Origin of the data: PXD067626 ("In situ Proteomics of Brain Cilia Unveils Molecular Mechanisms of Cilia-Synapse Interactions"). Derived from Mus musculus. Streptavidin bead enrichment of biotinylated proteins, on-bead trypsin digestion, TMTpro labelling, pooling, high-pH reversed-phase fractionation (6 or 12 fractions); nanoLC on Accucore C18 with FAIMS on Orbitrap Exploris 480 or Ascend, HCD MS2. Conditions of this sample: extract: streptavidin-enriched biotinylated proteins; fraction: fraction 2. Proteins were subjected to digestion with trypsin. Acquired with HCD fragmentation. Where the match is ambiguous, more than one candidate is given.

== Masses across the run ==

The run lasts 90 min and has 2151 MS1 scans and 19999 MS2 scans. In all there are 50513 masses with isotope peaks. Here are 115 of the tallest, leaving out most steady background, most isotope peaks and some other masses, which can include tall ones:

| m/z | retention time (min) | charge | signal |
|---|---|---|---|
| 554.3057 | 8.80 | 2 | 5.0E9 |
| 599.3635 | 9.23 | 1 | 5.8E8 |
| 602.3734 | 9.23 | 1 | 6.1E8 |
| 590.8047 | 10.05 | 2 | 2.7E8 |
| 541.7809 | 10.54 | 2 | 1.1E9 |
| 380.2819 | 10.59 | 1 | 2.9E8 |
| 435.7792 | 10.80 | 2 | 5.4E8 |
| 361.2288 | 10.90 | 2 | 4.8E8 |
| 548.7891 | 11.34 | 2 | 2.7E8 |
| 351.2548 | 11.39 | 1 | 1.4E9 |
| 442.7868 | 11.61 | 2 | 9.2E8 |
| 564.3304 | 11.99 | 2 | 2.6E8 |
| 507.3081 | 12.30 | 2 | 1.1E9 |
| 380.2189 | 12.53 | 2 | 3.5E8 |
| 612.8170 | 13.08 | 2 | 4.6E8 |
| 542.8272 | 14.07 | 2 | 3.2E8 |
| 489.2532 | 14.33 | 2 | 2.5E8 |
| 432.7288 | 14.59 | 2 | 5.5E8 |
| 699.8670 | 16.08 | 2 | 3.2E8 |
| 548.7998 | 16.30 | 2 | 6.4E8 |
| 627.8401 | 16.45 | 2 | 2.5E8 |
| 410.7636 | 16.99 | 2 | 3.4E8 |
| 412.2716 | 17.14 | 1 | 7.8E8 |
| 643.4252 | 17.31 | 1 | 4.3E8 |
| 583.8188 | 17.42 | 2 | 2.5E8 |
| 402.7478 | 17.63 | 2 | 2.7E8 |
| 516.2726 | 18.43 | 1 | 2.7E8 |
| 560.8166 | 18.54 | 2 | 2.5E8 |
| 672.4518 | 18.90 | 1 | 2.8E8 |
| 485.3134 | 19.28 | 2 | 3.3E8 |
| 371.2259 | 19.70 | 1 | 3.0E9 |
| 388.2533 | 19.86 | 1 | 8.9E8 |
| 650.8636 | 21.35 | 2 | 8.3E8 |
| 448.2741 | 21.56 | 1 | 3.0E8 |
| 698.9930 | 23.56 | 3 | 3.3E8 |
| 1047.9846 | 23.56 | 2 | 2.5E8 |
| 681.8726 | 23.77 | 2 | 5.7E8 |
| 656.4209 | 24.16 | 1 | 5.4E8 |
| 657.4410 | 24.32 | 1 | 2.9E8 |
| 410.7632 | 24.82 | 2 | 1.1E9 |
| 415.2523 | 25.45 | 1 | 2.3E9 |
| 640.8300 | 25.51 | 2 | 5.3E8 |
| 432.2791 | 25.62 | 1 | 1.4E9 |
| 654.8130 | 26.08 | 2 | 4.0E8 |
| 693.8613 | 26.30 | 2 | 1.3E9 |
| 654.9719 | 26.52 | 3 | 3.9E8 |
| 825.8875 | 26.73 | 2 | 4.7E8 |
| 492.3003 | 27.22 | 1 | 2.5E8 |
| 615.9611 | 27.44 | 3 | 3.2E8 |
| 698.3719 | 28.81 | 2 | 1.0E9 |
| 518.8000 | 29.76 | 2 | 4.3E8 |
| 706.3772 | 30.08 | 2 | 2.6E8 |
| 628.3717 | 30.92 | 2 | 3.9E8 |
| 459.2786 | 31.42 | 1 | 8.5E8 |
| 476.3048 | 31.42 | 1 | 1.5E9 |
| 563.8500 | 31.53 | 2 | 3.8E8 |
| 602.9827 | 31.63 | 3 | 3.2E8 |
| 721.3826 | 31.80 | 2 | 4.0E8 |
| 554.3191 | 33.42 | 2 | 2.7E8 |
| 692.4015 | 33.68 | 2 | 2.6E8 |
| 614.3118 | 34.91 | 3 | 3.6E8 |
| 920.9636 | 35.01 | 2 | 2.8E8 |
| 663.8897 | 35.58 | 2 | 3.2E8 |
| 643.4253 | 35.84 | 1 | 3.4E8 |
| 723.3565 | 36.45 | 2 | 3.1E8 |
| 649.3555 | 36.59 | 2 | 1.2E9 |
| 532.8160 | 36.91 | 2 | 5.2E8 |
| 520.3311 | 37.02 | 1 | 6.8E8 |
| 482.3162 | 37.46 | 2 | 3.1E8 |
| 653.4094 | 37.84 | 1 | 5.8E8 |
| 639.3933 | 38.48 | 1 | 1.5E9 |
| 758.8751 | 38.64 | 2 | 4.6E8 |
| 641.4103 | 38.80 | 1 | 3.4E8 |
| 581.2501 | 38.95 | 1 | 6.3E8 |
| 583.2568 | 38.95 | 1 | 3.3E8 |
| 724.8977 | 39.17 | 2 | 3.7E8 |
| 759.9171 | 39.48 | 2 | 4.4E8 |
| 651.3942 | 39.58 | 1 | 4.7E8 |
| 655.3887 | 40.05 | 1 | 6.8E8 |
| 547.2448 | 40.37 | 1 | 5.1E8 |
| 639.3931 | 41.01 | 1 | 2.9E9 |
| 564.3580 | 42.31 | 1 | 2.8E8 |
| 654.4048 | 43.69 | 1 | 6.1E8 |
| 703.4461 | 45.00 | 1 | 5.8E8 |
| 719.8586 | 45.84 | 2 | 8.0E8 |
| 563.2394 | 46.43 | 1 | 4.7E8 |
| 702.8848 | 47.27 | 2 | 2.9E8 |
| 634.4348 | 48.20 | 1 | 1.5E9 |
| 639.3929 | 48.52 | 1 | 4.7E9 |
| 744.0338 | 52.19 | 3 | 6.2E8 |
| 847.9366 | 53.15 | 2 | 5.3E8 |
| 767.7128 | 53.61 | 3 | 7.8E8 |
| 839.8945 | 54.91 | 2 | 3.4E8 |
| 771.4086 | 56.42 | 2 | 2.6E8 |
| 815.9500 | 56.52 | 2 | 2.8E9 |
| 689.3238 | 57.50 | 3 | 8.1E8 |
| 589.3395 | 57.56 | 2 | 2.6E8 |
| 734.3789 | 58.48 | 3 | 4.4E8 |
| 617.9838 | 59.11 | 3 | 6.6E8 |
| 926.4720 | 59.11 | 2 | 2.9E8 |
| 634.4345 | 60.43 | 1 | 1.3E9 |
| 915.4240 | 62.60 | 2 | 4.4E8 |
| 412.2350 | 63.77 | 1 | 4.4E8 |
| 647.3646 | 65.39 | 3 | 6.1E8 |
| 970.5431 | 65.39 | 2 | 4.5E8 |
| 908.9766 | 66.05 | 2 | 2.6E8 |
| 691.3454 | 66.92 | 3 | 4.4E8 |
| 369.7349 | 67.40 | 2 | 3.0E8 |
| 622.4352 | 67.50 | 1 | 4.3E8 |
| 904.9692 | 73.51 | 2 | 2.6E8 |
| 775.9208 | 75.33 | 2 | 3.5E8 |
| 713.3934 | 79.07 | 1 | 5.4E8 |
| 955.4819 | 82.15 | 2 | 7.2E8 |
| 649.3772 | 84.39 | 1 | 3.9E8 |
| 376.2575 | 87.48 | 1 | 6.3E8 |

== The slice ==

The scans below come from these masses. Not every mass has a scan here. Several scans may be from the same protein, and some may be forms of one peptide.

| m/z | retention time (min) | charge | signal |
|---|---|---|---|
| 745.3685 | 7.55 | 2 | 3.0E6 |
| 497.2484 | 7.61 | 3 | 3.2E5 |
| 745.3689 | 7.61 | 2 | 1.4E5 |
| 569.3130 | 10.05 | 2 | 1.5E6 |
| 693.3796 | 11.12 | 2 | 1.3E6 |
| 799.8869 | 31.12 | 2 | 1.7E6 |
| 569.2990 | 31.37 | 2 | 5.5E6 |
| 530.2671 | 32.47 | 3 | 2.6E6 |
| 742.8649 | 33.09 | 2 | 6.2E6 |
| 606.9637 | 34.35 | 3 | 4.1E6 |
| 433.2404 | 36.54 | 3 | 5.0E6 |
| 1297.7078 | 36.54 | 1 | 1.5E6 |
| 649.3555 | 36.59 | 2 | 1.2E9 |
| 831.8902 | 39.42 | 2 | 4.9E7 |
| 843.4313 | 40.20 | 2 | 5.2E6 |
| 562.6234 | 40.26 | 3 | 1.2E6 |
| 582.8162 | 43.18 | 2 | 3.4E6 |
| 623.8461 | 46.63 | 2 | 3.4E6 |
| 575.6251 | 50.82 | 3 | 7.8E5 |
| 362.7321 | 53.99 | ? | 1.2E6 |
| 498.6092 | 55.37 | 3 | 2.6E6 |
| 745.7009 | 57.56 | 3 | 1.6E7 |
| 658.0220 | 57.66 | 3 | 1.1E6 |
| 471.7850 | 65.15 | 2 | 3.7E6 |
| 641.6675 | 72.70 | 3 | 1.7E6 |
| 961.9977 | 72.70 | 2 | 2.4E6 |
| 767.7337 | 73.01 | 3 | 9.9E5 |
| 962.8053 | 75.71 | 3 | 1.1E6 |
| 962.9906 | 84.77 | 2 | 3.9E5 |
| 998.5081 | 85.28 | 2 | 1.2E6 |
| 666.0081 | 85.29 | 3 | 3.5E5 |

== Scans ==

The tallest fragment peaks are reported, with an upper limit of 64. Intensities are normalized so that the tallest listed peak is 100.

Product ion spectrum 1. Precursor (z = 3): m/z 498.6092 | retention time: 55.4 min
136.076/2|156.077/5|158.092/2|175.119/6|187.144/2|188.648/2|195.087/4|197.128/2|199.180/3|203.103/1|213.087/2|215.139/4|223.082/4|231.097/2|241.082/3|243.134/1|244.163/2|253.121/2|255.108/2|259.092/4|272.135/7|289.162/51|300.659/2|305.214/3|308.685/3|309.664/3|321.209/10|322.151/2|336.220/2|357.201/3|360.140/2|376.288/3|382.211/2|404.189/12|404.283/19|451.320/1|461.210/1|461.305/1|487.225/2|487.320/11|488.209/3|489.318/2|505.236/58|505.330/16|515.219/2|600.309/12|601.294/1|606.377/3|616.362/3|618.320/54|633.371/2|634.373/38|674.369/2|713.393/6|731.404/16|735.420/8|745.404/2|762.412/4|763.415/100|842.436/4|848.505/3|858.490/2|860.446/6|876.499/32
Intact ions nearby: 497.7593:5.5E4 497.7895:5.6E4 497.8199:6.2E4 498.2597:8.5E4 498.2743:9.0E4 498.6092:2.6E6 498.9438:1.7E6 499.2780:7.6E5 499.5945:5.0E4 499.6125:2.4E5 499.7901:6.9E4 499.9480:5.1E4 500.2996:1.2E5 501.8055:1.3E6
Ion assignments: y1 at 175.119 | y2 at 289.162 | y3 at 404.189 | y4 at 505.236 | y4²⁺ at 253.121 | y5 at 618.320 | y5²⁺ at 309.664 | y6 at 731.404 | y7 at 860.446 | b1 at 404.283 | b2 at 505.330 | b3 at 634.373 | b4 at 763.415 | b5 at 876.499 | y1-NH3 at 158.092 | y2-NH3 at 272.135 | y4-H2O at 487.225 | y4-NH3 at 488.209 | y5-H2O at 600.309 | y5-NH3 at 601.294 | y5-H2O²⁺ at 300.659 | y6-H2O at 713.393 | y6-H2O²⁺ at 357.201 | y7-H2O at 842.436 | b2-H2O at 487.320 | b3-H2O at 616.362 | b4-H2O at 745.404 | b5-H2O at 858.490 | a1 at 376.288 | a3 at 606.377 | a4 at 735.420 | a5 at 848.505 | internal-LT-CO at 187.144 | internal-LT-H2O at 197.128 | internal-TE-CO at 203.103 | internal-TE-H2O at 213.087 | internal-LT at 215.139 | internal-TE at 231.097 | internal-EE-H2O at 241.082 | internal-EL at 243.134 | internal-EE at 259.092 | internal-TEE at 360.140 | whole tag at 305.214
Match: [TMTpro]-VTEELLTDNR
ID confidence: 99%

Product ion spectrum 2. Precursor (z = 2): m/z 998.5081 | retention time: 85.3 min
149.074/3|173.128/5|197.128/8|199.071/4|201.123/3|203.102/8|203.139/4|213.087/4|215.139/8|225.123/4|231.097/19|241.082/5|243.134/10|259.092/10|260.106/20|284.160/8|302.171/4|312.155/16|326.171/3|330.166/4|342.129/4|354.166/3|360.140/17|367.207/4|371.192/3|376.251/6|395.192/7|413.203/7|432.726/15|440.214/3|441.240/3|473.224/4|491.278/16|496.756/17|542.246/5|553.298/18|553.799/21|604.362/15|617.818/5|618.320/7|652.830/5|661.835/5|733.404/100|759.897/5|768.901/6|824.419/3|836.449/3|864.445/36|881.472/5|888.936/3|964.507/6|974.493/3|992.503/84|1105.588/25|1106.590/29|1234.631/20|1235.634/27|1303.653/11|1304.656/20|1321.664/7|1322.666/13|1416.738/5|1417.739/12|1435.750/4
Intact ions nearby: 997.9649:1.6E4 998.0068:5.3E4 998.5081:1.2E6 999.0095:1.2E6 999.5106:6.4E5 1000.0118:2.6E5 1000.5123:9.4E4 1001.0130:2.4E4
Ion assignments: y2 at 203.139 | b1 at 376.251 | b2 at 491.278 | b3 at 604.362 | b4 at 733.404 | b5 at 864.445 | b6 at 992.503 | b7 at 1105.588 | b8 at 1234.631 | b9 at 1321.664 | b6-H2O at 974.493 | b9-H2O at 1303.653 | b10-H2O at 1416.738 | a5 at 836.449 | a6 at 964.507 | internal-SL-CO at 173.128 | internal-LT-H2O at 197.128 | internal-SL at 201.123 | internal-TE-CO at 203.102 | internal-TE-H2O at 213.087 | internal-LT at 215.139 | internal-LE-H2O at 225.123 | internal-TE at 231.097 | internal-EE-H2O at 241.082 | internal-LE at 243.134 | internal-EE at 259.092 | internal-MQ at 260.106 | internal-SLT-H2O at 284.160 | internal-SLT at 302.171 | internal-IES-H2O at 312.155 | internal-IES at 330.166 | internal-TEE-H2O at 342.129 | internal-TEE at 360.140 | internal-QIE at 371.192 | internal-LTEE at 473.224 | b7+i at 1106.590 | b8+i at 1235.634
Match: [TMTpro]-ADLEMQIESLTEELA
ID confidence: 99%

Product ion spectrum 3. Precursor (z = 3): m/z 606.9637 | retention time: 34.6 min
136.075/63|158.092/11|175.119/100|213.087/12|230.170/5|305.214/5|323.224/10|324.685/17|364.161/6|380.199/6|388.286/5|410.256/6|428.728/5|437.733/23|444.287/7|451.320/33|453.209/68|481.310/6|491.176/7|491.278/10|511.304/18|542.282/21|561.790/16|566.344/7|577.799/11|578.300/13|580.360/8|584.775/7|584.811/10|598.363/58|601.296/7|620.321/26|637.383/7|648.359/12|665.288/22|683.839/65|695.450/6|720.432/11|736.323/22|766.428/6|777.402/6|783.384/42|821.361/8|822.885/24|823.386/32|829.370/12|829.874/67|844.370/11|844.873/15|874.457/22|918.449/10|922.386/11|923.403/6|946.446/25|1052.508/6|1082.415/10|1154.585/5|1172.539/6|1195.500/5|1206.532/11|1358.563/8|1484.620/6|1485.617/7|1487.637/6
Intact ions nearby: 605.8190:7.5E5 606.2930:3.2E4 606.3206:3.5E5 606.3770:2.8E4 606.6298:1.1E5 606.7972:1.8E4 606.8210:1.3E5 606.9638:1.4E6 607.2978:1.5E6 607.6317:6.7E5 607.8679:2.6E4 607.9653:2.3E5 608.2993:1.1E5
Ion assignments: y1 at 175.119 | y3 at 453.209 | y5 at 665.288 | y6 at 736.323 | y8 at 922.386 | y9 at 1082.415 | y10 at 1195.500 | y11 at 1358.563 | b6²⁺ at 542.282 | b7 at 1154.585 | b7²⁺ at 577.799 | b9²⁺ at 683.839 | b11²⁺ at 822.885 | y1-NH3 at 158.092 | b3-NH3 at 720.432 | internal-PD at 213.087 | internal-PDYD at 491.176 | immonium Y at 136.075 | whole tag at 305.214 | b7²⁺+i at 578.300 | b11²⁺+i at 823.386
Match: [TMTpro]-RYIC[Carbamidomethyl]GEAPDYDR
ID confidence: 99%

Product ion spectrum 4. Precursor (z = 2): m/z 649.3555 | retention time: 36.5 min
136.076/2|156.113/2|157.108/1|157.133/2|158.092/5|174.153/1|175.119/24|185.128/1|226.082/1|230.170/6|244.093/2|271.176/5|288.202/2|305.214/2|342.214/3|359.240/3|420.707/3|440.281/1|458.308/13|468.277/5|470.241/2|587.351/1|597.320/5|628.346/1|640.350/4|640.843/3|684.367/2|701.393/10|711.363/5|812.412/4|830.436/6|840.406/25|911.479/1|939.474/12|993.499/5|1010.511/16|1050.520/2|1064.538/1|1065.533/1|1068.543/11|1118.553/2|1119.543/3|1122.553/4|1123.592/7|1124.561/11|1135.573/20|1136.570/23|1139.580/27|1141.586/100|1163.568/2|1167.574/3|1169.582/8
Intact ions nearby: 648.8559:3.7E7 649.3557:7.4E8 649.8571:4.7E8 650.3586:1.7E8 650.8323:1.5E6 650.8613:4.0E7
Ion assignments: y1 at 175.119 | y2 at 288.202 | y3 at 359.240 | y4 at 458.308 | y5 at 587.351 | y6 at 701.393 | y7 at 830.436 | b1 at 468.277 | b2 at 597.320 | b3 at 711.363 | b4 at 840.406 | b5 at 939.474 | b6 at 1010.511 | b7 at 1123.592 | y1-H2O at 157.108 | y1-NH3 at 158.092 | y2-NH3 at 271.176 | y3-NH3 at 342.214 | y6-NH3 at 684.367 | a1 at 440.281 | a4 at 812.412 | a5 at 911.479 | prec-H2O²⁺ at 640.350 | prec-NH3²⁺ at 640.843 | internal-AL-CO at 157.133 | internal-AL at 185.128 | internal-EN-H2O at 226.082 | internal-EN at 244.093 | immonium Y at 136.076 | whole tag at 305.214
Match: [TMTpro]-YENEVALR
ID confidence: 99%

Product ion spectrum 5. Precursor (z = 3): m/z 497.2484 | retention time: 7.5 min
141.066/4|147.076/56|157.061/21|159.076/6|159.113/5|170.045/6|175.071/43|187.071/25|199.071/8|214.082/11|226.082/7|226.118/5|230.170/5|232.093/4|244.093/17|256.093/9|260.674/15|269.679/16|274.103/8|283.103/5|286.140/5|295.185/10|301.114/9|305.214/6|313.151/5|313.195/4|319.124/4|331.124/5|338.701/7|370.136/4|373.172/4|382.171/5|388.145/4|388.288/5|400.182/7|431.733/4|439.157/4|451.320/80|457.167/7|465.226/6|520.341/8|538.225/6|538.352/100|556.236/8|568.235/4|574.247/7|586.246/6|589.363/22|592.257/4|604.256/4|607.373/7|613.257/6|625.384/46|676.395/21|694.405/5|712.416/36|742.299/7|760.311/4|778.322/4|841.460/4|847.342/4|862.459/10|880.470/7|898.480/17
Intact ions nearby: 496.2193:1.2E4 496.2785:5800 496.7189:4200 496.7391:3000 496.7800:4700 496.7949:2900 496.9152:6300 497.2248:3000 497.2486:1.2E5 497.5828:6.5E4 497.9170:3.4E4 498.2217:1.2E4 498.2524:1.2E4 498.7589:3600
Ion assignments: y1 at 451.320 | y2 at 538.352 | y2²⁺ at 269.679 | y3 at 625.384 | y3²⁺ at 313.195 | y4 at 712.416 | y5 at 841.460 | y6 at 898.480 | b2 at 175.071 | b7 at 592.257 | b9 at 778.322 | y2-H2O at 520.341 | y2-H2O²⁺ at 260.674 | y3-H2O at 607.373 | y4-H2O at 694.405 | y6-H2O at 880.470 | b2-H2O at 157.061 | b3-H2O at 244.093 | b4-H2O at 331.124 | b5-H2O at 388.145 | b7-H2O at 574.247 | b9-H2O at 760.311 | b10-H2O at 847.342 | a2 at 147.076 | internal-GE-CO at 159.076 | internal-GE at 187.071 | internal-SSG-H2O at 214.082 | internal-SSG at 232.093 | internal-GES-H2O at 256.093 | internal-GES at 274.103 | internal-VGE at 286.140 | internal-SSSG at 319.124 | internal-SVGE at 373.172 | whole tag at 305.214
Match: SSSSGSVGESSSK[TMTpro]
ID confidence: 99%

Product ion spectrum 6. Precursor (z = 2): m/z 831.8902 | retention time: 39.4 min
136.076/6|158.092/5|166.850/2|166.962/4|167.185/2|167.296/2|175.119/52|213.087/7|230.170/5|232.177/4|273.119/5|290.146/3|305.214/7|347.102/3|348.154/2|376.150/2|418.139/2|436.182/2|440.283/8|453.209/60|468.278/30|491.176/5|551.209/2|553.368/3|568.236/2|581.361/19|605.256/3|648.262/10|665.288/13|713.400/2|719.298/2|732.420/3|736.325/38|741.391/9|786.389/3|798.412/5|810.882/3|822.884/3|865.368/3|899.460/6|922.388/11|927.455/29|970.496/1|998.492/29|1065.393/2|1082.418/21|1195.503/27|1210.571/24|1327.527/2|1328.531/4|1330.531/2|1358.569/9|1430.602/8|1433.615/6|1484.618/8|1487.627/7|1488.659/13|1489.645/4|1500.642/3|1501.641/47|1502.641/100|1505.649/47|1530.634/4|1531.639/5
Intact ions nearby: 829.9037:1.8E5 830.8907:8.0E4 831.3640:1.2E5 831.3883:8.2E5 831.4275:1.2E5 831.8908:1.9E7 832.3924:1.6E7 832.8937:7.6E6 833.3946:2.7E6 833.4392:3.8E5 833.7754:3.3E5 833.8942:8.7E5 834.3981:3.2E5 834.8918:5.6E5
Compared with scan 3, the neutral mass is about 156.10 Da lighter. The peaks in common include that scan's y1, y3, y5, y6, y8, y9 and y10. Moved by the same mass: that scan's b7 to 998.492 (b6 here).
Ion assignments: y1 at 175.119 | y2 at 290.146 | y3 at 453.209 | y4 at 568.236 | y5 at 665.288 | y6 at 736.325 | y7 at 865.368 | y8 at 922.388 | y9 at 1082.418 | y10 at 1195.503 | b1 at 468.278 | b2 at 581.361 | b3 at 741.391 | b4 at 798.412 | b5 at 927.455 | b6 at 998.492 | b8 at 1210.571 | b10 at 1488.659 | y1-NH3 at 158.092 | y2-NH3 at 273.119 | y3-NH3 at 436.182 | y4-NH3 at 551.209 | y5-NH3 at 648.262 | y6-NH3 at 719.298 | y9-NH3 at 1065.393 | a1 at 440.283 | a2 at 553.368 | a3 at 713.400 | a5 at 899.460 | a6 at 970.496 | prec-H2O²⁺ at 822.884 | internal-PD at 213.087 | internal-C[Carbamidomethyl]GE at 347.102 | internal-PDY at 376.150 | internal-C[Carbamidomethyl]GEA at 418.139 | internal-PDYD at 491.176 | immonium Y at 136.076 | whole tag at 305.214
Match: [TMTpro]-YIC[Carbamidomethyl]GEAPDYDR
ID confidence: 99%

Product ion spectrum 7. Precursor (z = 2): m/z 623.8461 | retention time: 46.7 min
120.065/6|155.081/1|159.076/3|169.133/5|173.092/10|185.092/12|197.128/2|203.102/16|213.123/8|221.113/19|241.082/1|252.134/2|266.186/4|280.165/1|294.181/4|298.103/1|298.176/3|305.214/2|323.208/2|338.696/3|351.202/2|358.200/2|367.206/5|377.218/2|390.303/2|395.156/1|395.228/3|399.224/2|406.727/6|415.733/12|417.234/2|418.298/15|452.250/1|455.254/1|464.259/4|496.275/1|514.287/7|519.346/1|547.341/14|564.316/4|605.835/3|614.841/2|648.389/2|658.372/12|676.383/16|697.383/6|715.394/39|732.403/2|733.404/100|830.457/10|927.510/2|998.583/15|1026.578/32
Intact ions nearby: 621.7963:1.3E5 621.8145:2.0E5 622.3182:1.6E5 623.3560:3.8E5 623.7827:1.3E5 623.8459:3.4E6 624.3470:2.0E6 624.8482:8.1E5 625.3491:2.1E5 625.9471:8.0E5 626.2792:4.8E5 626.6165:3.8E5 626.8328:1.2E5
Ion assignments: y1 at 120.065 | y2 at 221.113 | y4 at 417.234 | y5 at 514.287 | b1 at 418.298 | b2 at 547.341 | b3 at 676.383 | b4 at 733.404 | b5 at 830.457 | b6 at 927.510 | b7 at 1026.578 | y2-H2O at 203.102 | y4-H2O at 399.224 | y5-H2O at 496.275 | b3-H2O at 658.372 | b4-H2O at 715.394 | a1 at 390.303 | a2 at 519.346 | a3 at 648.389 | a7 at 998.583 | prec-H2O²⁺ at 614.841 | internal-GP at 155.081 | internal-PV-CO at 169.133 | internal-PV at 197.128 | internal-GPP at 252.134 | internal-PVT-H2O at 280.165 | internal-PPV at 294.181 | internal-PVT at 298.176 | internal-GPPV at 351.202 | internal-PPVT at 395.228 | whole tag at 305.214
Match: [TMTpro]-LEEGPPVTT
ID confidence: 99%

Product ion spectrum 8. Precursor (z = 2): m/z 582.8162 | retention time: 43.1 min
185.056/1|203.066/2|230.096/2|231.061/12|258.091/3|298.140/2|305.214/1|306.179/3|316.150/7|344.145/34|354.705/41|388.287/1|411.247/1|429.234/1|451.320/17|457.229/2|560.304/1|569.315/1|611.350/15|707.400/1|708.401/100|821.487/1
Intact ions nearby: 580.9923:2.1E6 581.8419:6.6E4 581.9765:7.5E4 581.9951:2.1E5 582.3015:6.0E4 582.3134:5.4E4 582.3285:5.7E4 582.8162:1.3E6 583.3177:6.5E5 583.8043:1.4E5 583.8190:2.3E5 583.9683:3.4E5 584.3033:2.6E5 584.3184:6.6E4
Ion assignments: y1 at 451.320 | y2 at 611.350 | y3 at 708.401 | y4 at 821.487 | y4²⁺ at 411.247 | b2 at 231.061 | b3 at 344.145 | b4 at 457.229 | a2 at 203.066 | a3 at 316.150 | a4 at 429.234 | internal-PC[Carbamidomethyl]-CO at 230.096 | internal-PC[Carbamidomethyl] at 258.091 | whole tag at 305.214
Match: DDLIPC[Carbamidomethyl]K[TMTpro]
ID confidence: 99%

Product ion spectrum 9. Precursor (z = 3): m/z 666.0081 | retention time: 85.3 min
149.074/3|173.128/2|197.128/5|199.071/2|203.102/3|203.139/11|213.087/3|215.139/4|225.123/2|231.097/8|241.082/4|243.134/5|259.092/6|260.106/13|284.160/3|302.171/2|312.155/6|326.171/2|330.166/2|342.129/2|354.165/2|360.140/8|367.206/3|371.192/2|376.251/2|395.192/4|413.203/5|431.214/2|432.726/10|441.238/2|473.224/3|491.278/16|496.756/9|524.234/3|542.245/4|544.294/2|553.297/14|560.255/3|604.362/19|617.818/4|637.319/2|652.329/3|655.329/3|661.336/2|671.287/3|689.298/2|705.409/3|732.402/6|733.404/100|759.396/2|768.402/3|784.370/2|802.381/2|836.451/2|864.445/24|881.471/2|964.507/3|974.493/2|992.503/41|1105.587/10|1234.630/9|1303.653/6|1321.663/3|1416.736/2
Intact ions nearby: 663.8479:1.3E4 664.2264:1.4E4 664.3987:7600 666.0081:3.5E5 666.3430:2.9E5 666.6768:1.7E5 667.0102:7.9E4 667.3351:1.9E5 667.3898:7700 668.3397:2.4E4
The same neutral mass as scan 2, at another charge and at about the same time. The peaks in common include that scan's b3, b4, b5, b6, b7, b8, b9 and y2.
Ion assignments: y2 at 203.139 | b1 at 376.251 | b2 at 491.278 | b3 at 604.362 | b4 at 733.404 | b5 at 864.445 | b6 at 992.503 | b7 at 1105.587 | b8 at 1234.630 | b9 at 1321.663 | b6-H2O at 974.493 | b9-H2O at 1303.653 | b10-H2O at 1416.736 | a4 at 705.409 | a5 at 836.451 | a6 at 964.507 | internal-LT-H2O at 197.128 | internal-TE-CO at 203.102 | internal-TE-H2O at 213.087 | internal-LT at 215.139 | internal-LE-H2O at 225.123 | internal-TE at 231.097 | internal-EE-H2O at 241.082 | internal-LE at 243.134 | internal-EE at 259.092 | internal-MQ at 260.106 | internal-SLT-H2O at 284.160 | internal-SLT at 302.171 | internal-IES-H2O at 312.155 | internal-IES at 330.166 | internal-TEE-H2O at 342.129 | internal-TEE at 360.140 | internal-QIE at 371.192 | internal-ESLT at 431.214 | internal-LTEE at 473.224
Match: [TMTpro]-ADLEMQIESLTEELA
ID confidence: 99%

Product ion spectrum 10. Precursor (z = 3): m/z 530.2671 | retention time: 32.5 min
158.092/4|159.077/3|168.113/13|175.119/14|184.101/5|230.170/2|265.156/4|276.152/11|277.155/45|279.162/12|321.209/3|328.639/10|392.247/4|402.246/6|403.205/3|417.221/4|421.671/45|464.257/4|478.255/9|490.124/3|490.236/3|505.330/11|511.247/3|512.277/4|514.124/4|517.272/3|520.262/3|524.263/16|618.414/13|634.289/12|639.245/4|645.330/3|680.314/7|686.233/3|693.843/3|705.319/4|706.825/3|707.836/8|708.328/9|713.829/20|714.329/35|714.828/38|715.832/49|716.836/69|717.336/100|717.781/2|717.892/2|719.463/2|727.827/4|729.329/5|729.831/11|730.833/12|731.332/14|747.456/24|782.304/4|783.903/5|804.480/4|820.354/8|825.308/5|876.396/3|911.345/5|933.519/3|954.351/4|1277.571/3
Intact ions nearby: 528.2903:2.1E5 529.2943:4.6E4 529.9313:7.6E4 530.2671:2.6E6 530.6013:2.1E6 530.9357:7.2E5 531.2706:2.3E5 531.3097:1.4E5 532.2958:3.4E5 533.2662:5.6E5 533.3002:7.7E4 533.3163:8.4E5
Ion assignments: y1 at 175.119 | y5 at 403.205 | y6 at 490.236 | y8 at 634.289 | y10²⁺ at 421.671 | b1 at 392.247 | b2 at 505.330 | b3 at 618.414 | b4 at 747.456 | b5 at 804.480 | y1-NH3 at 158.092 | y10-NH3 at 825.308 | y11-NH3 at 954.351 | a4 at 719.463 | prec-H2O³⁺ at 524.263
Match: [TMTpro]-SLLEGEGSSGGGGR with a sodium ion in place of a proton (+21.982 Da) (unlocalised)
ID confidence: 90%

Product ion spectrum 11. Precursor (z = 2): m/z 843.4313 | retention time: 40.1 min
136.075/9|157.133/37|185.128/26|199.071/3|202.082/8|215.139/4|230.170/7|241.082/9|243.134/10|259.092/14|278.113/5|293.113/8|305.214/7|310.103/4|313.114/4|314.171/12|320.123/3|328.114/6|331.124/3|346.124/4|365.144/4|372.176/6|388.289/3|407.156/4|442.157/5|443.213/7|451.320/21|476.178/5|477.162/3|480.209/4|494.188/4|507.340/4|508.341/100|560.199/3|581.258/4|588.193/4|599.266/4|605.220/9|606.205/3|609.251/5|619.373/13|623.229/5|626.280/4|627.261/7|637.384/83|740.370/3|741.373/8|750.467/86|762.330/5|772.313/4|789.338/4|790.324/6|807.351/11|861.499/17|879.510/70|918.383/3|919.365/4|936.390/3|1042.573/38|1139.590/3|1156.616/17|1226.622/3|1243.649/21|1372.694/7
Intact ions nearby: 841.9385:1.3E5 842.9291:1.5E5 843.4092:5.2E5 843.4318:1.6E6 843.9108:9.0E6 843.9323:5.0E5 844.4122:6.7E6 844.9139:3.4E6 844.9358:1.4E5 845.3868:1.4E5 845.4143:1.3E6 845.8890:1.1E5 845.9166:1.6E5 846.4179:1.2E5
Ion assignments: y1 at 451.320 | y2 at 508.341 | y3 at 637.384 | y4 at 750.467 | y5 at 879.510 | y6 at 1042.573 | y7 at 1156.616 | y8 at 1243.649 | y9 at 1372.694 | b2 at 185.128 | b3 at 314.171 | b4 at 443.213 | b7 at 807.351 | b8 at 936.390 | y3-H2O at 619.373 | y5-H2O at 861.499 | y7-NH3 at 1139.590 | y8-NH3 at 1226.622 | b6-H2O at 626.280 | b6-NH3 at 627.261 | b7-H2O at 789.338 | b7-NH3 at 790.324 | b8-H2O at 918.383 | b8-NH3 at 919.365 | a2 at 157.133 | internal-SN at 202.082 | internal-LE-CO at 215.139 | internal-EE-H2O at 241.082 | internal-LE at 243.134 | internal-EE at 259.092 | internal-NY at 278.113 | internal-YE at 293.113 | internal-ESN-H2O at 313.114 | internal-EES-H2O at 328.114 | internal-ESN at 331.124 | internal-EES at 346.124 | internal-SNY at 365.144 | internal-LEE at 372.176 | internal-NYE at 407.156 | internal-ESNY at 494.188 | immonium Y at 136.075 | whole tag at 305.214
Match: ALEESNYELEGK[TMTpro]
ID confidence: 99%

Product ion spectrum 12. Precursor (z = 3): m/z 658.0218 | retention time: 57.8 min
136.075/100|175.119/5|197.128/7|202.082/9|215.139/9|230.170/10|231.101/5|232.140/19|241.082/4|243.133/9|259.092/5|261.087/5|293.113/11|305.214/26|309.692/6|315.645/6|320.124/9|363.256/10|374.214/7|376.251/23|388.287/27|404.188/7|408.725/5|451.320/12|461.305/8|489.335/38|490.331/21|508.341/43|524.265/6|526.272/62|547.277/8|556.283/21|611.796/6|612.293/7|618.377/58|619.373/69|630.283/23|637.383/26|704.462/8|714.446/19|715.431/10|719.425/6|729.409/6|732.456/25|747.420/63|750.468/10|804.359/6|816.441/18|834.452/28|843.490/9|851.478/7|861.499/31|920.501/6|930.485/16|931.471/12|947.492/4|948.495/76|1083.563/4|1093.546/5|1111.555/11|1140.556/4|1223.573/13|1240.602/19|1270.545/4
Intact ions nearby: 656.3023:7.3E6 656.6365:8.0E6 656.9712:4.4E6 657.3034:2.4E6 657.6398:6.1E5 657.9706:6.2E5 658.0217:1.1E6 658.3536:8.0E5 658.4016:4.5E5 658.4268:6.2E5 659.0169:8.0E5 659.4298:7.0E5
Ion assignments: none
Match: no reliable match

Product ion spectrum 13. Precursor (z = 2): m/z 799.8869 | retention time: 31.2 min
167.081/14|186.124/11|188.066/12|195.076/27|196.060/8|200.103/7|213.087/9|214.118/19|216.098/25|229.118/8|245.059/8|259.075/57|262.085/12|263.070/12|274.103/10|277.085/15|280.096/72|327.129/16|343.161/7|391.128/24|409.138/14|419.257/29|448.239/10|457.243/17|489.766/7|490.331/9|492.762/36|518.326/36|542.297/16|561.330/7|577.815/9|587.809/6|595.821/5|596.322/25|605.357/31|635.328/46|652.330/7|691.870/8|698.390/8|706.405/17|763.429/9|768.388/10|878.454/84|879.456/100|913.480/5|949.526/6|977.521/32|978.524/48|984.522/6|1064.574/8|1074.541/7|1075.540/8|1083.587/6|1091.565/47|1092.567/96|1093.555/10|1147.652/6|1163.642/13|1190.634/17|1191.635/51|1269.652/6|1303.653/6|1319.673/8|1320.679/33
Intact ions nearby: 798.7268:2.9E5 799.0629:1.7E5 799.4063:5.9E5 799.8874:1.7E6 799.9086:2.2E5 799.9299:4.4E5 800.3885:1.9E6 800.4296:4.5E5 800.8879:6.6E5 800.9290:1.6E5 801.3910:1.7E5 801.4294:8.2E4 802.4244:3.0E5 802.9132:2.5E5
Ion assignments: y2 at 280.096 | y3 at 409.138 | b1 at 419.257 | b2 at 518.326 | b3 at 605.357 | b4 at 706.405 | b5 at 763.429 | b6 at 878.454 | b7 at 977.521 | b8 at 1091.565 | b9 at 1190.634 | b10 at 1319.673 | y2-CH4SO at 216.098 | y2-H2O at 262.085 | y2-NH3 at 263.070 | y3-H2O at 391.128 | b8-NH3 at 1074.541 | a2 at 490.331 | a7 at 949.526 | internal-TGD at 274.103 | internal-NVE at 343.161 | b8-NH3+i at 1075.540
Match: [TMTpro]-NVSTGDVNVEM[Oxidation]N
ID confidence: 99%

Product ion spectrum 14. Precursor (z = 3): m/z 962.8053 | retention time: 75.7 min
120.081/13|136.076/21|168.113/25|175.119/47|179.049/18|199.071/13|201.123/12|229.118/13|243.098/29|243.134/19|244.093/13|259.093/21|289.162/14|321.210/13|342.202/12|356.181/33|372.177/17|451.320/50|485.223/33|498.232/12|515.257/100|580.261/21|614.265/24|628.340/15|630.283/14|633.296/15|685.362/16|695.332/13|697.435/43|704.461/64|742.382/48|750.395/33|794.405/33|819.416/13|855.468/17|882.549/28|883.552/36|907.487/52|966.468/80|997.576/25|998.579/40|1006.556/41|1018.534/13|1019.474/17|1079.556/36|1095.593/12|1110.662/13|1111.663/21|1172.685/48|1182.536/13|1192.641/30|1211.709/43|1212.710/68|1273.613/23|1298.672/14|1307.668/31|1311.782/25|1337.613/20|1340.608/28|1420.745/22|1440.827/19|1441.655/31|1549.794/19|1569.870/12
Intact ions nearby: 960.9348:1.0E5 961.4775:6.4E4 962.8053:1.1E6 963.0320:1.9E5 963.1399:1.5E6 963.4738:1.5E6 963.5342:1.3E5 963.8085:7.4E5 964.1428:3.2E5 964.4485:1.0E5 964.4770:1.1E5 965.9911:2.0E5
Ion assignments: y1 at 175.119 | y2 at 289.162 | y4 at 515.257 | y5 at 628.340 | y6 at 685.362 | y7 at 742.382 | y8 at 855.468 | y9 at 1018.534 | y12 at 1337.613 | b5 at 750.395 | b7 at 966.468 | b8 at 1079.556 | b9 at 1192.641 | b10 at 1307.668 | b11 at 1420.745 | b12 at 1549.794 | y4-NH3 at 498.232 | y12-CH4SO at 1273.613 | b6-H2O at 819.416 | internal-ILD at 342.202 | immonium Y at 136.076
Match: [TMTpro]-TASGESEILDLEGDM[Oxidation]YLGGLPENR
ID confidence: 99%

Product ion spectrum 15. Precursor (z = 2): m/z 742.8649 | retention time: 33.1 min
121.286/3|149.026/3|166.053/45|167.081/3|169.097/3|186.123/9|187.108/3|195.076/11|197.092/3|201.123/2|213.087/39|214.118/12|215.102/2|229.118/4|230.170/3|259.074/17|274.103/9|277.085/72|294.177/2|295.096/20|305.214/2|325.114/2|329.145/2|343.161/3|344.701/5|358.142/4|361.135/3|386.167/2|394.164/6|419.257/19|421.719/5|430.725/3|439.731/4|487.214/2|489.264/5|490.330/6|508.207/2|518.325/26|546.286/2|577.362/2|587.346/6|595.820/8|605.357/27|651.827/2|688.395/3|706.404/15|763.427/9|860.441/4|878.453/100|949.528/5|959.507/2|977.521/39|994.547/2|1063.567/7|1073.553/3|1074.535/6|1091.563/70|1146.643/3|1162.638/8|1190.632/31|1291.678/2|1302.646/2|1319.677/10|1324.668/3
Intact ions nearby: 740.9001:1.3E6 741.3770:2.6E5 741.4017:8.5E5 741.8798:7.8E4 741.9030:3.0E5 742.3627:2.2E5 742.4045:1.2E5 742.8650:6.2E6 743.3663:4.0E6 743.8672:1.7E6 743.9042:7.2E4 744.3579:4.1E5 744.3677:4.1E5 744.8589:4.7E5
Against scan 13, the neutral mass is about 114.04 Da lighter. The peaks in common include that scan's b3, b4, b5, b6, b7, b8, b9 and b10. Moved by the same mass: scan 13's y2 to 166.053 (y1 here), y3 to 295.096 (y2 here).
Ion assignments: y1 at 166.053 | y2 at 295.096 | y3 at 394.164 | y4 at 508.207 | b1 at 419.257 | b2 at 518.325 | b3 at 605.357 | b4 at 706.404 | b5 at 763.427 | b6 at 878.453 | b7 at 977.521 | b8 at 1091.563 | b9 at 1190.632 | b10 at 1319.677 | y2-H2O at 277.085 | b3-H2O at 587.346 | b4-H2O at 688.395 | b6-H2O at 860.441 | b7-H2O at 959.507 | b8-H2O at 1073.553 | b8-NH3 at 1074.535 | b10-NH3 at 1302.646 | a2 at 490.330 | a3 at 577.362 | a7 at 949.528 | a8 at 1063.567 | a9 at 1162.638 | a10 at 1291.678 | internal-VS-H2O at 169.097 | internal-VN-CO at 186.123 | internal-VS at 187.108 | internal-VE-CO at 201.123 | internal-VN at 214.118 | internal-DV at 215.102 | internal-VE at 229.118 | internal-TGD at 274.103 | internal-DVN at 329.145 | internal-NVE at 343.161 | internal-STGD at 361.135 | internal-GDVN at 386.167 | whole tag at 305.214
Match: [TMTpro]-NVSTGDVNVEM[Oxidation]
ID confidence: 99%

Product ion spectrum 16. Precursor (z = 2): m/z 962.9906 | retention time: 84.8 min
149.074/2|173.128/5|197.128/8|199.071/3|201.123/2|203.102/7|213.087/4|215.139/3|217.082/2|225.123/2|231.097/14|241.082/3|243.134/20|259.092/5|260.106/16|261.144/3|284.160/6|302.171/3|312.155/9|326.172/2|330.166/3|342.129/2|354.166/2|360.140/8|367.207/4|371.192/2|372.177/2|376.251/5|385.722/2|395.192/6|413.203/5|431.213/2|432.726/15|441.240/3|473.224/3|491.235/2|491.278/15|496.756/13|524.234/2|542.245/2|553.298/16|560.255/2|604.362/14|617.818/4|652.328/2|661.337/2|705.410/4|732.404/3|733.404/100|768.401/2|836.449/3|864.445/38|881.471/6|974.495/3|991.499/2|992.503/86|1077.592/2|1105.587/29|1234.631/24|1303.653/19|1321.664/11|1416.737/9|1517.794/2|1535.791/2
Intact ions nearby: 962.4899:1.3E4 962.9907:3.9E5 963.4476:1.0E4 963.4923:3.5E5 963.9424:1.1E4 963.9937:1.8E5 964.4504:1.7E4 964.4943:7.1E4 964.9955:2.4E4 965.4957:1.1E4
Compared with scan 2, this peptide measures about 71.04 Da lighter. Recurring here: that scan's b2, b3, b4, b5, b6, b7, b8 and b9.
Ion assignments: y2 at 261.144 | y4 at 491.235 | b1 at 376.251 | b2 at 491.278 | b3 at 604.362 | b4 at 733.404 | b5 at 864.445 | b6 at 992.503 | b7 at 1105.587 | b8 at 1234.631 | b9 at 1321.664 | b11 at 1535.791 | y2-H2O at 243.134 | y3-H2O at 372.177 | y4-H2O at 473.224 | b6-H2O at 974.495 | b9-H2O at 1303.653 | b10-H2O at 1416.737 | b11-H2O at 1517.794 | a4 at 705.410 | a5 at 836.449 | a7 at 1077.592 | internal-SL-CO at 173.128 | internal-LT-H2O at 197.128 | internal-ES-H2O at 199.071 | internal-SL at 201.123 | internal-TE-CO at 203.102 | internal-TE-H2O at 213.087 | internal-LT at 215.139 | internal-ES at 217.082 | internal-TE at 231.097 | internal-EE-H2O at 241.082 | internal-EE at 259.092 | internal-MQ at 260.106 | internal-SLT-H2O at 284.160 | internal-SLT at 302.171 | internal-IES-H2O at 312.155 | internal-IES at 330.166 | internal-TEE-H2O at 342.129 | internal-TEE at 360.140 | internal-QIE at 371.192 | internal-ESLT at 431.213
Match: [TMTpro]-ADLEMQIESLTEEL
ID confidence: 99%

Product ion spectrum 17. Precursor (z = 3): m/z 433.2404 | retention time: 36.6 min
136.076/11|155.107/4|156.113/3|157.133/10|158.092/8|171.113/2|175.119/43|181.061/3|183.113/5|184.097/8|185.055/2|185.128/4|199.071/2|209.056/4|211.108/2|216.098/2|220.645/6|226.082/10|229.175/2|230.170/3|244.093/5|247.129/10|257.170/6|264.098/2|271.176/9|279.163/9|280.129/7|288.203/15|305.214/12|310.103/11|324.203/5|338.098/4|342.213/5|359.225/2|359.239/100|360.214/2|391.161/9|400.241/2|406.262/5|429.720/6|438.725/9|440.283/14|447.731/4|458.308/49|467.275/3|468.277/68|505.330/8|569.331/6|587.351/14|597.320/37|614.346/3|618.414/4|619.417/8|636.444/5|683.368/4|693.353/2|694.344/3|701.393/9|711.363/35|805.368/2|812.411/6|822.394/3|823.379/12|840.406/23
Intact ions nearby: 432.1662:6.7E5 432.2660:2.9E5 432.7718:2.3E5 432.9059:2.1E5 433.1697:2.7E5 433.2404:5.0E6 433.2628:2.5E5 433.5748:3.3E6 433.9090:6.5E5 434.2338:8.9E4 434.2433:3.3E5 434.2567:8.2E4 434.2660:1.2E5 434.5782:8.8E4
Same neutral mass as scan 4, in a different charge state and at about the same time. The peaks in common include scan 4's b3, b4, y1, y2, y3, y4, y5 and y6.
Ion assignments: y1 at 175.119 | y2 at 288.203 | y3 at 359.239 | y4 at 458.308 | y5 at 587.351 | y6 at 701.393 | b1 at 468.277 | b2 at 597.320 | b3 at 711.363 | b4 at 840.406 | y1-NH3 at 158.092 | y2-NH3 at 271.176 | y3-NH3 at 342.213 | b3-H2O at 693.353 | b4-H2O at 822.394 | b4-NH3 at 823.379 | a1 at 440.283 | a2 at 569.331 | a3 at 683.368 | a4 at 812.411 | internal-AL-CO at 157.133 | internal-VA at 171.113 | internal-AL at 185.128 | internal-EN-CO at 216.098 | internal-EN-H2O at 226.082 | internal-EN at 244.093 | immonium Y at 136.076 | whole tag at 305.214
Match: [TMTpro]-YENEVALR
ID confidence: 99%

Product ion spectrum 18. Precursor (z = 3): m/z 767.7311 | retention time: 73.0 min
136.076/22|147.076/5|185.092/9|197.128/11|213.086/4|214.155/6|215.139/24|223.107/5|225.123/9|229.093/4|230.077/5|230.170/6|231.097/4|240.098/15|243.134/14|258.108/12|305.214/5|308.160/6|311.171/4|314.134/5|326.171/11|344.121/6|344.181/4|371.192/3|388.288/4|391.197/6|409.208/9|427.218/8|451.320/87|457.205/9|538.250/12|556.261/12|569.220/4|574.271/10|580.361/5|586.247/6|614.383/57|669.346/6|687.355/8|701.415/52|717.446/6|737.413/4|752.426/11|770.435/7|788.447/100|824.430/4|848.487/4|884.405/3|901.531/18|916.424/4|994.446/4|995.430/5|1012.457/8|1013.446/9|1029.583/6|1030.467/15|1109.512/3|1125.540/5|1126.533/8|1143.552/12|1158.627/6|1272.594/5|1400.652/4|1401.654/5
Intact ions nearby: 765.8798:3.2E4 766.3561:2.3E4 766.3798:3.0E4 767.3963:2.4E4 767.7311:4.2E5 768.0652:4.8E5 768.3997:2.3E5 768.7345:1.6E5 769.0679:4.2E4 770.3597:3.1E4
Ion assignments: y1 at 451.320 | y2 at 614.383 | y3 at 701.415 | y4 at 788.447 | y5 at 901.531 | y6 at 1029.583 | y7 at 1158.627 | b2 at 243.134 | b3 at 344.181 | b5 at 574.271 | b6 at 687.355 | b8 at 916.424 | b9 at 1030.467 | b10 at 1143.552 | b11 at 1272.594 | b12 at 1400.652 | y4-H2O at 770.435 | b2-H2O at 225.123 | b3-H2O at 326.171 | b4-H2O at 427.218 | b5-H2O at 556.261 | b6-H2O at 669.346 | b9-H2O at 1012.457 | b9-NH3 at 1013.446 | b10-H2O at 1125.540 | b10-NH3 at 1126.533 | a2 at 215.139 | internal-TE-H2O at 213.086 | internal-NN at 229.093 | internal-DN at 230.077 | internal-TE at 231.097 | internal-EQ-H2O at 240.098 | internal-EQ at 258.108 | internal-DNN at 344.121 | internal-IEQ at 371.192 | internal-IDNN at 457.205 | immonium Y at 136.076 | whole tag at 305.214 | b12+i at 1401.654
Match: ELTTEIDNNIEQISSYK[TMTpro]
ID confidence: 99%

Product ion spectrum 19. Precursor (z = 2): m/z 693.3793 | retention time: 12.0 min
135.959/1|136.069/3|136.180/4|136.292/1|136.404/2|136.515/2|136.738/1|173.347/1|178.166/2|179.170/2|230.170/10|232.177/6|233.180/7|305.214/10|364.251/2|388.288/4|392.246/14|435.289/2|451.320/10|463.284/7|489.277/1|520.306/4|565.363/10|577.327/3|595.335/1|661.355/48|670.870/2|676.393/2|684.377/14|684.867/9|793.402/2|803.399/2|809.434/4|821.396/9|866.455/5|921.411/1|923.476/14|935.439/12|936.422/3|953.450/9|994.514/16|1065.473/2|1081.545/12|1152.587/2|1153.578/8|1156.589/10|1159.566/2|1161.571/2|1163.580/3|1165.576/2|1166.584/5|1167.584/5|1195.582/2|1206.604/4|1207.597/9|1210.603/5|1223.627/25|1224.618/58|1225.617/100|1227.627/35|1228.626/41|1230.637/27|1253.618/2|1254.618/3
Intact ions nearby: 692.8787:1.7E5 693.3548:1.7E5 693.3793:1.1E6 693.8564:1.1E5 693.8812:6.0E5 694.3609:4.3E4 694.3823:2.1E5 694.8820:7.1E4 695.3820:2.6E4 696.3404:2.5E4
Ion assignments: y1 at 451.320 | y2 at 565.363 | y4 at 809.434 | y5 at 866.455 | y6 at 923.476 | y7 at 994.514 | b1 at 392.246 | b2 at 463.284 | b3 at 520.306 | b4 at 577.327 | b6 at 821.396 | b7 at 935.439 | y3-H2O at 676.393 | a1 at 364.251 | a2 at 435.289 | a6 at 793.402 | prec-H2O²⁺ at 684.377 | prec-NH3²⁺ at 684.867 | whole tag at 305.214
Match: [TMTpro]-SAGGDENK[TMTpro]
ID confidence: 99%

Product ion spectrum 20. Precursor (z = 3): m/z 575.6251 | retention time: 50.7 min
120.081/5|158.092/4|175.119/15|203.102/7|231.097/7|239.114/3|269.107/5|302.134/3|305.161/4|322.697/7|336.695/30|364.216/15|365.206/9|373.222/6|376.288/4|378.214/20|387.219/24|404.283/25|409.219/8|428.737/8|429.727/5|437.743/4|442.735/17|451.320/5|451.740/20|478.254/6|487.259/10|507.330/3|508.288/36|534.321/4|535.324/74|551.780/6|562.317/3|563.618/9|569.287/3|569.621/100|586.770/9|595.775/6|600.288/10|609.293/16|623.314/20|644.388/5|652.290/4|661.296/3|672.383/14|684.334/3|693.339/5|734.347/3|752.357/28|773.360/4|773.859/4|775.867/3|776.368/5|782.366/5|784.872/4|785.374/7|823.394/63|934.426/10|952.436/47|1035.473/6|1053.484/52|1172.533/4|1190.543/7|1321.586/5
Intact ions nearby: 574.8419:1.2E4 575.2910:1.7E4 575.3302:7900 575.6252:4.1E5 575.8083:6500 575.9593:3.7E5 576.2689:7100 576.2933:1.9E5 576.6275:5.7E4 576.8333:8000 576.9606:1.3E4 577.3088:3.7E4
Ion assignments: y1 at 175.119 | y3 at 409.219 | y4 at 508.288 | y5 at 623.314 | y6 at 752.357 | y7 at 823.394 | y8 at 952.436 | y9 at 1053.484 | y10 at 1190.543 | y10²⁺ at 595.775 | y11 at 1321.586 | y11²⁺ at 661.296 | b1 at 404.283 | b2 at 535.324 | b3 at 672.383 | b3²⁺ at 336.695 | b4²⁺ at 387.219 | b5²⁺ at 451.740 | b6²⁺ at 487.259 | b7²⁺ at 551.780 | b8²⁺ at 609.293 | y1-NH3 at 158.092 | y2-NH3 at 305.161 | y6-H2O at 734.347 | y8-H2O at 934.426 | y9-H2O at 1035.473 | y10-H2O at 1172.533 | y10-H2O²⁺ at 586.770 | y11-H2O²⁺ at 652.290 | b4-H2O²⁺ at 378.214 | b5-H2O²⁺ at 442.735 | b6-H2O²⁺ at 478.254 | b8-H2O²⁺ at 600.288 | b10-H2O²⁺ at 693.339 | a1 at 376.288 | a2 at 507.330 | a3 at 644.388 | prec-H2O³⁺ at 569.621 | internal-TE-CO at 203.102 | internal-TE at 231.097 | internal-HT at 239.114 | internal-MH at 269.107 | internal-TEA at 302.134 | immonium F at 120.081
Match: [TMTpro]-VMHTEAEDVSFR
ID confidence: 99%

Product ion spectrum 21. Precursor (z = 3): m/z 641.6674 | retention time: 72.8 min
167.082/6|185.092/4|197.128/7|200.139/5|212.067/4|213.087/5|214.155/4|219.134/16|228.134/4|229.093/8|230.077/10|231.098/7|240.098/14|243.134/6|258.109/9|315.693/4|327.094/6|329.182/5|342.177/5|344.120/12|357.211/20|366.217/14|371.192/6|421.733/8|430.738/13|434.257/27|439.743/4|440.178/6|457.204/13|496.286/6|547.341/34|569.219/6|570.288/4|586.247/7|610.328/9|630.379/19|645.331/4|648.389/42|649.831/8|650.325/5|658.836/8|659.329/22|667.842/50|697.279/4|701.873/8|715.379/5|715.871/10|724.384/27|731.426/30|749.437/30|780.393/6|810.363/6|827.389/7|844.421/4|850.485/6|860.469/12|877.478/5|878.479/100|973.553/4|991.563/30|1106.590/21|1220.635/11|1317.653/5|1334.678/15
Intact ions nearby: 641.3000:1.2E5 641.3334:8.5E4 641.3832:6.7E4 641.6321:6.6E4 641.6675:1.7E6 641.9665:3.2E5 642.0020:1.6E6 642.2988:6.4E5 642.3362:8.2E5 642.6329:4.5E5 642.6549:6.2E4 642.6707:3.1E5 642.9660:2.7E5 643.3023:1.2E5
Ion assignments: y2 at 219.134 | b1 at 434.257 | b2 at 547.341 | b3 at 648.389 | b4 at 749.437 | b5 at 878.479 | b6 at 991.563 | b7 at 1106.590 | b8 at 1220.635 | b9 at 1334.678 | y3-H2O at 329.182 | b3-H2O at 630.379 | b4-H2O at 731.426 | b5-H2O at 860.469 | b6-H2O at 973.553 | b9-NH3 at 1317.653 | a5 at 850.485 | internal-NI-CO at 200.139 | internal-TE-H2O at 213.087 | internal-NI at 228.134 | internal-NN at 229.093 | internal-DN at 230.077 | internal-TE at 231.098 | internal-EQ-H2O at 240.098 | internal-EI at 243.134 | internal-EQ at 258.109 | internal-NNI at 342.177 | internal-DNN at 344.120 | internal-IEQ at 371.192 | internal-IDNN at 457.204
Match: [TMTpro]-ELTTEIDNNIEQIS
ID confidence: 99%

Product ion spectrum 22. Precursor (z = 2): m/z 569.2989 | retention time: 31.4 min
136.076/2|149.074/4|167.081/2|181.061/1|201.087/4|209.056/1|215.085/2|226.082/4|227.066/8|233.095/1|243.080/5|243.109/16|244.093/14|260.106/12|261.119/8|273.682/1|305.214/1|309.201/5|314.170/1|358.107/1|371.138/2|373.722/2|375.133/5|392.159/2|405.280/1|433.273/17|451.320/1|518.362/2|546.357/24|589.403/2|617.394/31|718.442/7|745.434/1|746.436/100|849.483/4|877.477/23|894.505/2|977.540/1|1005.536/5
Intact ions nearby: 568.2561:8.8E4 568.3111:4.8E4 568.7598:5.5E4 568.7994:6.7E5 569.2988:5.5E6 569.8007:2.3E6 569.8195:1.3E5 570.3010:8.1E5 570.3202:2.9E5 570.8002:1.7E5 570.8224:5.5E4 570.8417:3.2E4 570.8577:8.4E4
Ion assignments: y2 at 261.119 | y3 at 392.159 | b1 at 433.273 | b2 at 546.357 | b3 at 617.394 | b4 at 746.436 | b5 at 877.477 | b6 at 1005.536 | y2-H2O at 243.109 | y2-NH3 at 244.093 | y3-NH3 at 375.133 | a1 at 405.280 | a2 at 518.362 | a3 at 589.403 | a4 at 718.442 | a5 at 849.483 | a6 at 977.540 | internal-AE at 201.087 | internal-MQ at 260.106 | internal-LAE at 314.170 | whole tag at 305.214
Match: [TMTpro]-QLAEMQN
ID confidence: 99%

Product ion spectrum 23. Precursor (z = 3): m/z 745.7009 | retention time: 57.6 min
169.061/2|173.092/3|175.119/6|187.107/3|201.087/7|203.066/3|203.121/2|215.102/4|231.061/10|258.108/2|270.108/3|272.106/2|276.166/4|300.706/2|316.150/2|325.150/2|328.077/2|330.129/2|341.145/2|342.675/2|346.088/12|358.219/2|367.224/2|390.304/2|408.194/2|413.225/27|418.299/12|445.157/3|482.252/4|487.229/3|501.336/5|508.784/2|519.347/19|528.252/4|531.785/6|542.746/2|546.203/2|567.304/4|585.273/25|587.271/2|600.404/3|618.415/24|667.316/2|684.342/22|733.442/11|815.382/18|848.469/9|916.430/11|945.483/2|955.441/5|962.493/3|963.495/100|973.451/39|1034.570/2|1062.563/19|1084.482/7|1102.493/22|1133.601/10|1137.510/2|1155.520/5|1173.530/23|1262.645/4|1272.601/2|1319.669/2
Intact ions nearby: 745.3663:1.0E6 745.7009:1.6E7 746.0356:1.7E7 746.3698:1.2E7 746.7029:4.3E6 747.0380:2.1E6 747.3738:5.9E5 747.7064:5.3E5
Ion assignments: y1 at 175.119 | y2 at 276.166 | y3 at 413.225 | y4 at 528.252 | y5 at 585.273 | y6 at 684.342 | y6²⁺ at 342.675 | y7 at 815.382 | y7²⁺ at 408.194 | y8 at 916.430 | y9 at 973.451 | y9²⁺ at 487.229 | y10 at 1102.493 | y11 at 1173.530 | y11²⁺ at 587.271 | y12 at 1272.601 | b1 at 418.299 | b2 at 519.347 | b3 at 618.415 | b4 at 733.442 | b5 at 848.469 | b6 at 963.495 | b7 at 1062.563 | b8 at 1133.601 | b9 at 1262.645 | b10 at 1319.669 | y6-NH3 at 667.316 | y9-H2O at 955.441 | y10-H2O at 1084.482 | y10-H2O²⁺ at 542.746 | y11-H2O at 1155.520 | b2-H2O at 501.336 | b3-H2O at 600.404 | b6-H2O at 945.483 | a1 at 390.304 | a7 at 1034.570 | internal-AE-CO at 173.092 | internal-VD-CO at 187.107 | internal-AE at 201.087 | internal-DD-CO at 203.066 | internal-VD at 215.102 | internal-DD at 231.061 | internal-AEG at 258.108 | internal-TVD at 316.150 | internal-VDD at 330.129 | internal-DDD at 346.088 | internal-VDDD at 445.157
Match: [TMTpro]-LTVDDDVAEGTMVGDHTR
ID confidence: 99%

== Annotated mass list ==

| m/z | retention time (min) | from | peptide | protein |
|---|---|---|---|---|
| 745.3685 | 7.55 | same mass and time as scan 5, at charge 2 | SSSSGSVGESSSK[TMTpro] | KRT10 of Homo sapiens (or a close relative), a contaminant |
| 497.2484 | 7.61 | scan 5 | SSSSGSVGESSSK[TMTpro] | KRT10 of Homo sapiens (or a close relative), a contaminant |
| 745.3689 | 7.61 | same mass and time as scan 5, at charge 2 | SSSSGSVGESSSK[TMTpro] | KRT10 of Homo sapiens (or a close relative), a contaminant |
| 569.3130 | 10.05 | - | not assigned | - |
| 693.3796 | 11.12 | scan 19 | [TMTpro]-SAGGDENK[TMTpro] | Srp68 |
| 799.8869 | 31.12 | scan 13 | [TMTpro]-NVSTGDVNVEM[Oxidation]N | KRT10 of Homo sapiens (or a close relative), a contaminant |
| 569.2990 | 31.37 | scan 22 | [TMTpro]-QLAEMQN | Nrxn3 |
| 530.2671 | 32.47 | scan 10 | [TMTpro]-SLLEGEGSSGGGGR with a sodium ion in place of a proton (+21.982 Da); the site is not settled | KRT10 of Homo sapiens (or a close relative), a contaminant |
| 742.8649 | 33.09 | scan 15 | [TMTpro]-NVSTGDVNVEM[Oxidation] | KRT10 of Homo sapiens (or a close relative), a contaminant |
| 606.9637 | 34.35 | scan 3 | [TMTpro]-RYIC[Carbamidomethyl]GEAPDYDR | Gstm5 |
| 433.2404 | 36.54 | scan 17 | [TMTpro]-YENEVALR | KRT10 of Homo sapiens (or a close relative), a contaminant |
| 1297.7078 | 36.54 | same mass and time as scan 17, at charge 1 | [TMTpro]-YENEVALR | KRT10 of Homo sapiens (or a close relative), a contaminant |
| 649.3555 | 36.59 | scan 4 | [TMTpro]-YENEVALR | KRT10 of Homo sapiens (or a close relative), a contaminant |
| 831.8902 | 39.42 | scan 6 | [TMTpro]-YIC[Carbamidomethyl]GEAPDYDR | Gstm5 |
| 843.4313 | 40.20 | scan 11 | ALEESNYELEGK[TMTpro] | KRT10 of Homo sapiens (or a close relative), a contaminant |
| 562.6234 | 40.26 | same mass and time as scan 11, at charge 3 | ALEESNYELEGK[TMTpro] | KRT10 of Homo sapiens (or a close relative), a contaminant |
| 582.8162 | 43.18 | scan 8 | DDLIPC[Carbamidomethyl]K[TMTpro] | Cask |
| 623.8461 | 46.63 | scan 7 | [TMTpro]-LEEGPPVTT | Pdha1 |
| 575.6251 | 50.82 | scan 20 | [TMTpro]-VMHTEAEDVSFR | Nrxn3 |
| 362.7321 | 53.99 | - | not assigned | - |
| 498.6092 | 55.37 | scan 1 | [TMTpro]-VTEELLTDNR | Srp68 |
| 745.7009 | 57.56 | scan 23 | [TMTpro]-LTVDDDVAEGTMVGDHTR | Nrxn3 |
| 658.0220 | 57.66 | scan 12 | not assigned | - |
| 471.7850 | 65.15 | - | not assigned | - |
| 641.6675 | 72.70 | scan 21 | [TMTpro]-ELTTEIDNNIEQIS | KRT10 of Homo sapiens (or a close relative), a contaminant |
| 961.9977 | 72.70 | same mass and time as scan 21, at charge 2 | [TMTpro]-ELTTEIDNNIEQIS | KRT10 of Homo sapiens (or a close relative), a contaminant |
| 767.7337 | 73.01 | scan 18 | ELTTEIDNNIEQISSYK[TMTpro] | KRT10 of Homo sapiens (or a close relative), a contaminant |
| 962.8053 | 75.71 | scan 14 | [TMTpro]-TASGESEILDLEGDM[Oxidation]YLGGLPENR | Nrxn3 |
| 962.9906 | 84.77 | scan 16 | [TMTpro]-ADLEMQIESLTEEL | KRT10 of Homo sapiens (or a close relative), a contaminant |
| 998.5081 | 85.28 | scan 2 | [TMTpro]-ADLEMQIESLTEELA | KRT10 of Homo sapiens (or a close relative), a contaminant |
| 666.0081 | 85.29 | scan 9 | [TMTpro]-ADLEMQIESLTEELA | KRT10 of Homo sapiens (or a close relative), a contaminant |

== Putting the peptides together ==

- Scans 1 and 19: 2 peptides of Signal recognition particle subunit SRP68 (Srp68, Q8BMA6). These scans cover residues 31-38 and 112-121 of its 625 residues.
- Scans 2, 4, 5, 9, 10, 11, 13, 15, 16, 17, 18 and 21: 10 peptides of Keratin, type I cytoskeletal 10 (KRT10, P13645, Homo sapiens), a common contaminant. These scans cover residues 166-177, 238-245, 267-281, 296-307, 346-362, 451-464 and 568-580 of its 584 residues.
- Scans 3 and 6: 2 peptides of Glutathione S-transferase Mu 5 (Gstm5, P48774). These scans cover residues 35-46 of its 224 residues.
- Scans 14, 20, 22 and 23: 4 peptides of Neurexin-3 (Nrxn3, Q6P9K9). These scans cover residues 566-589, 625-631, 701-712 and 790-807 of its 1571 residues.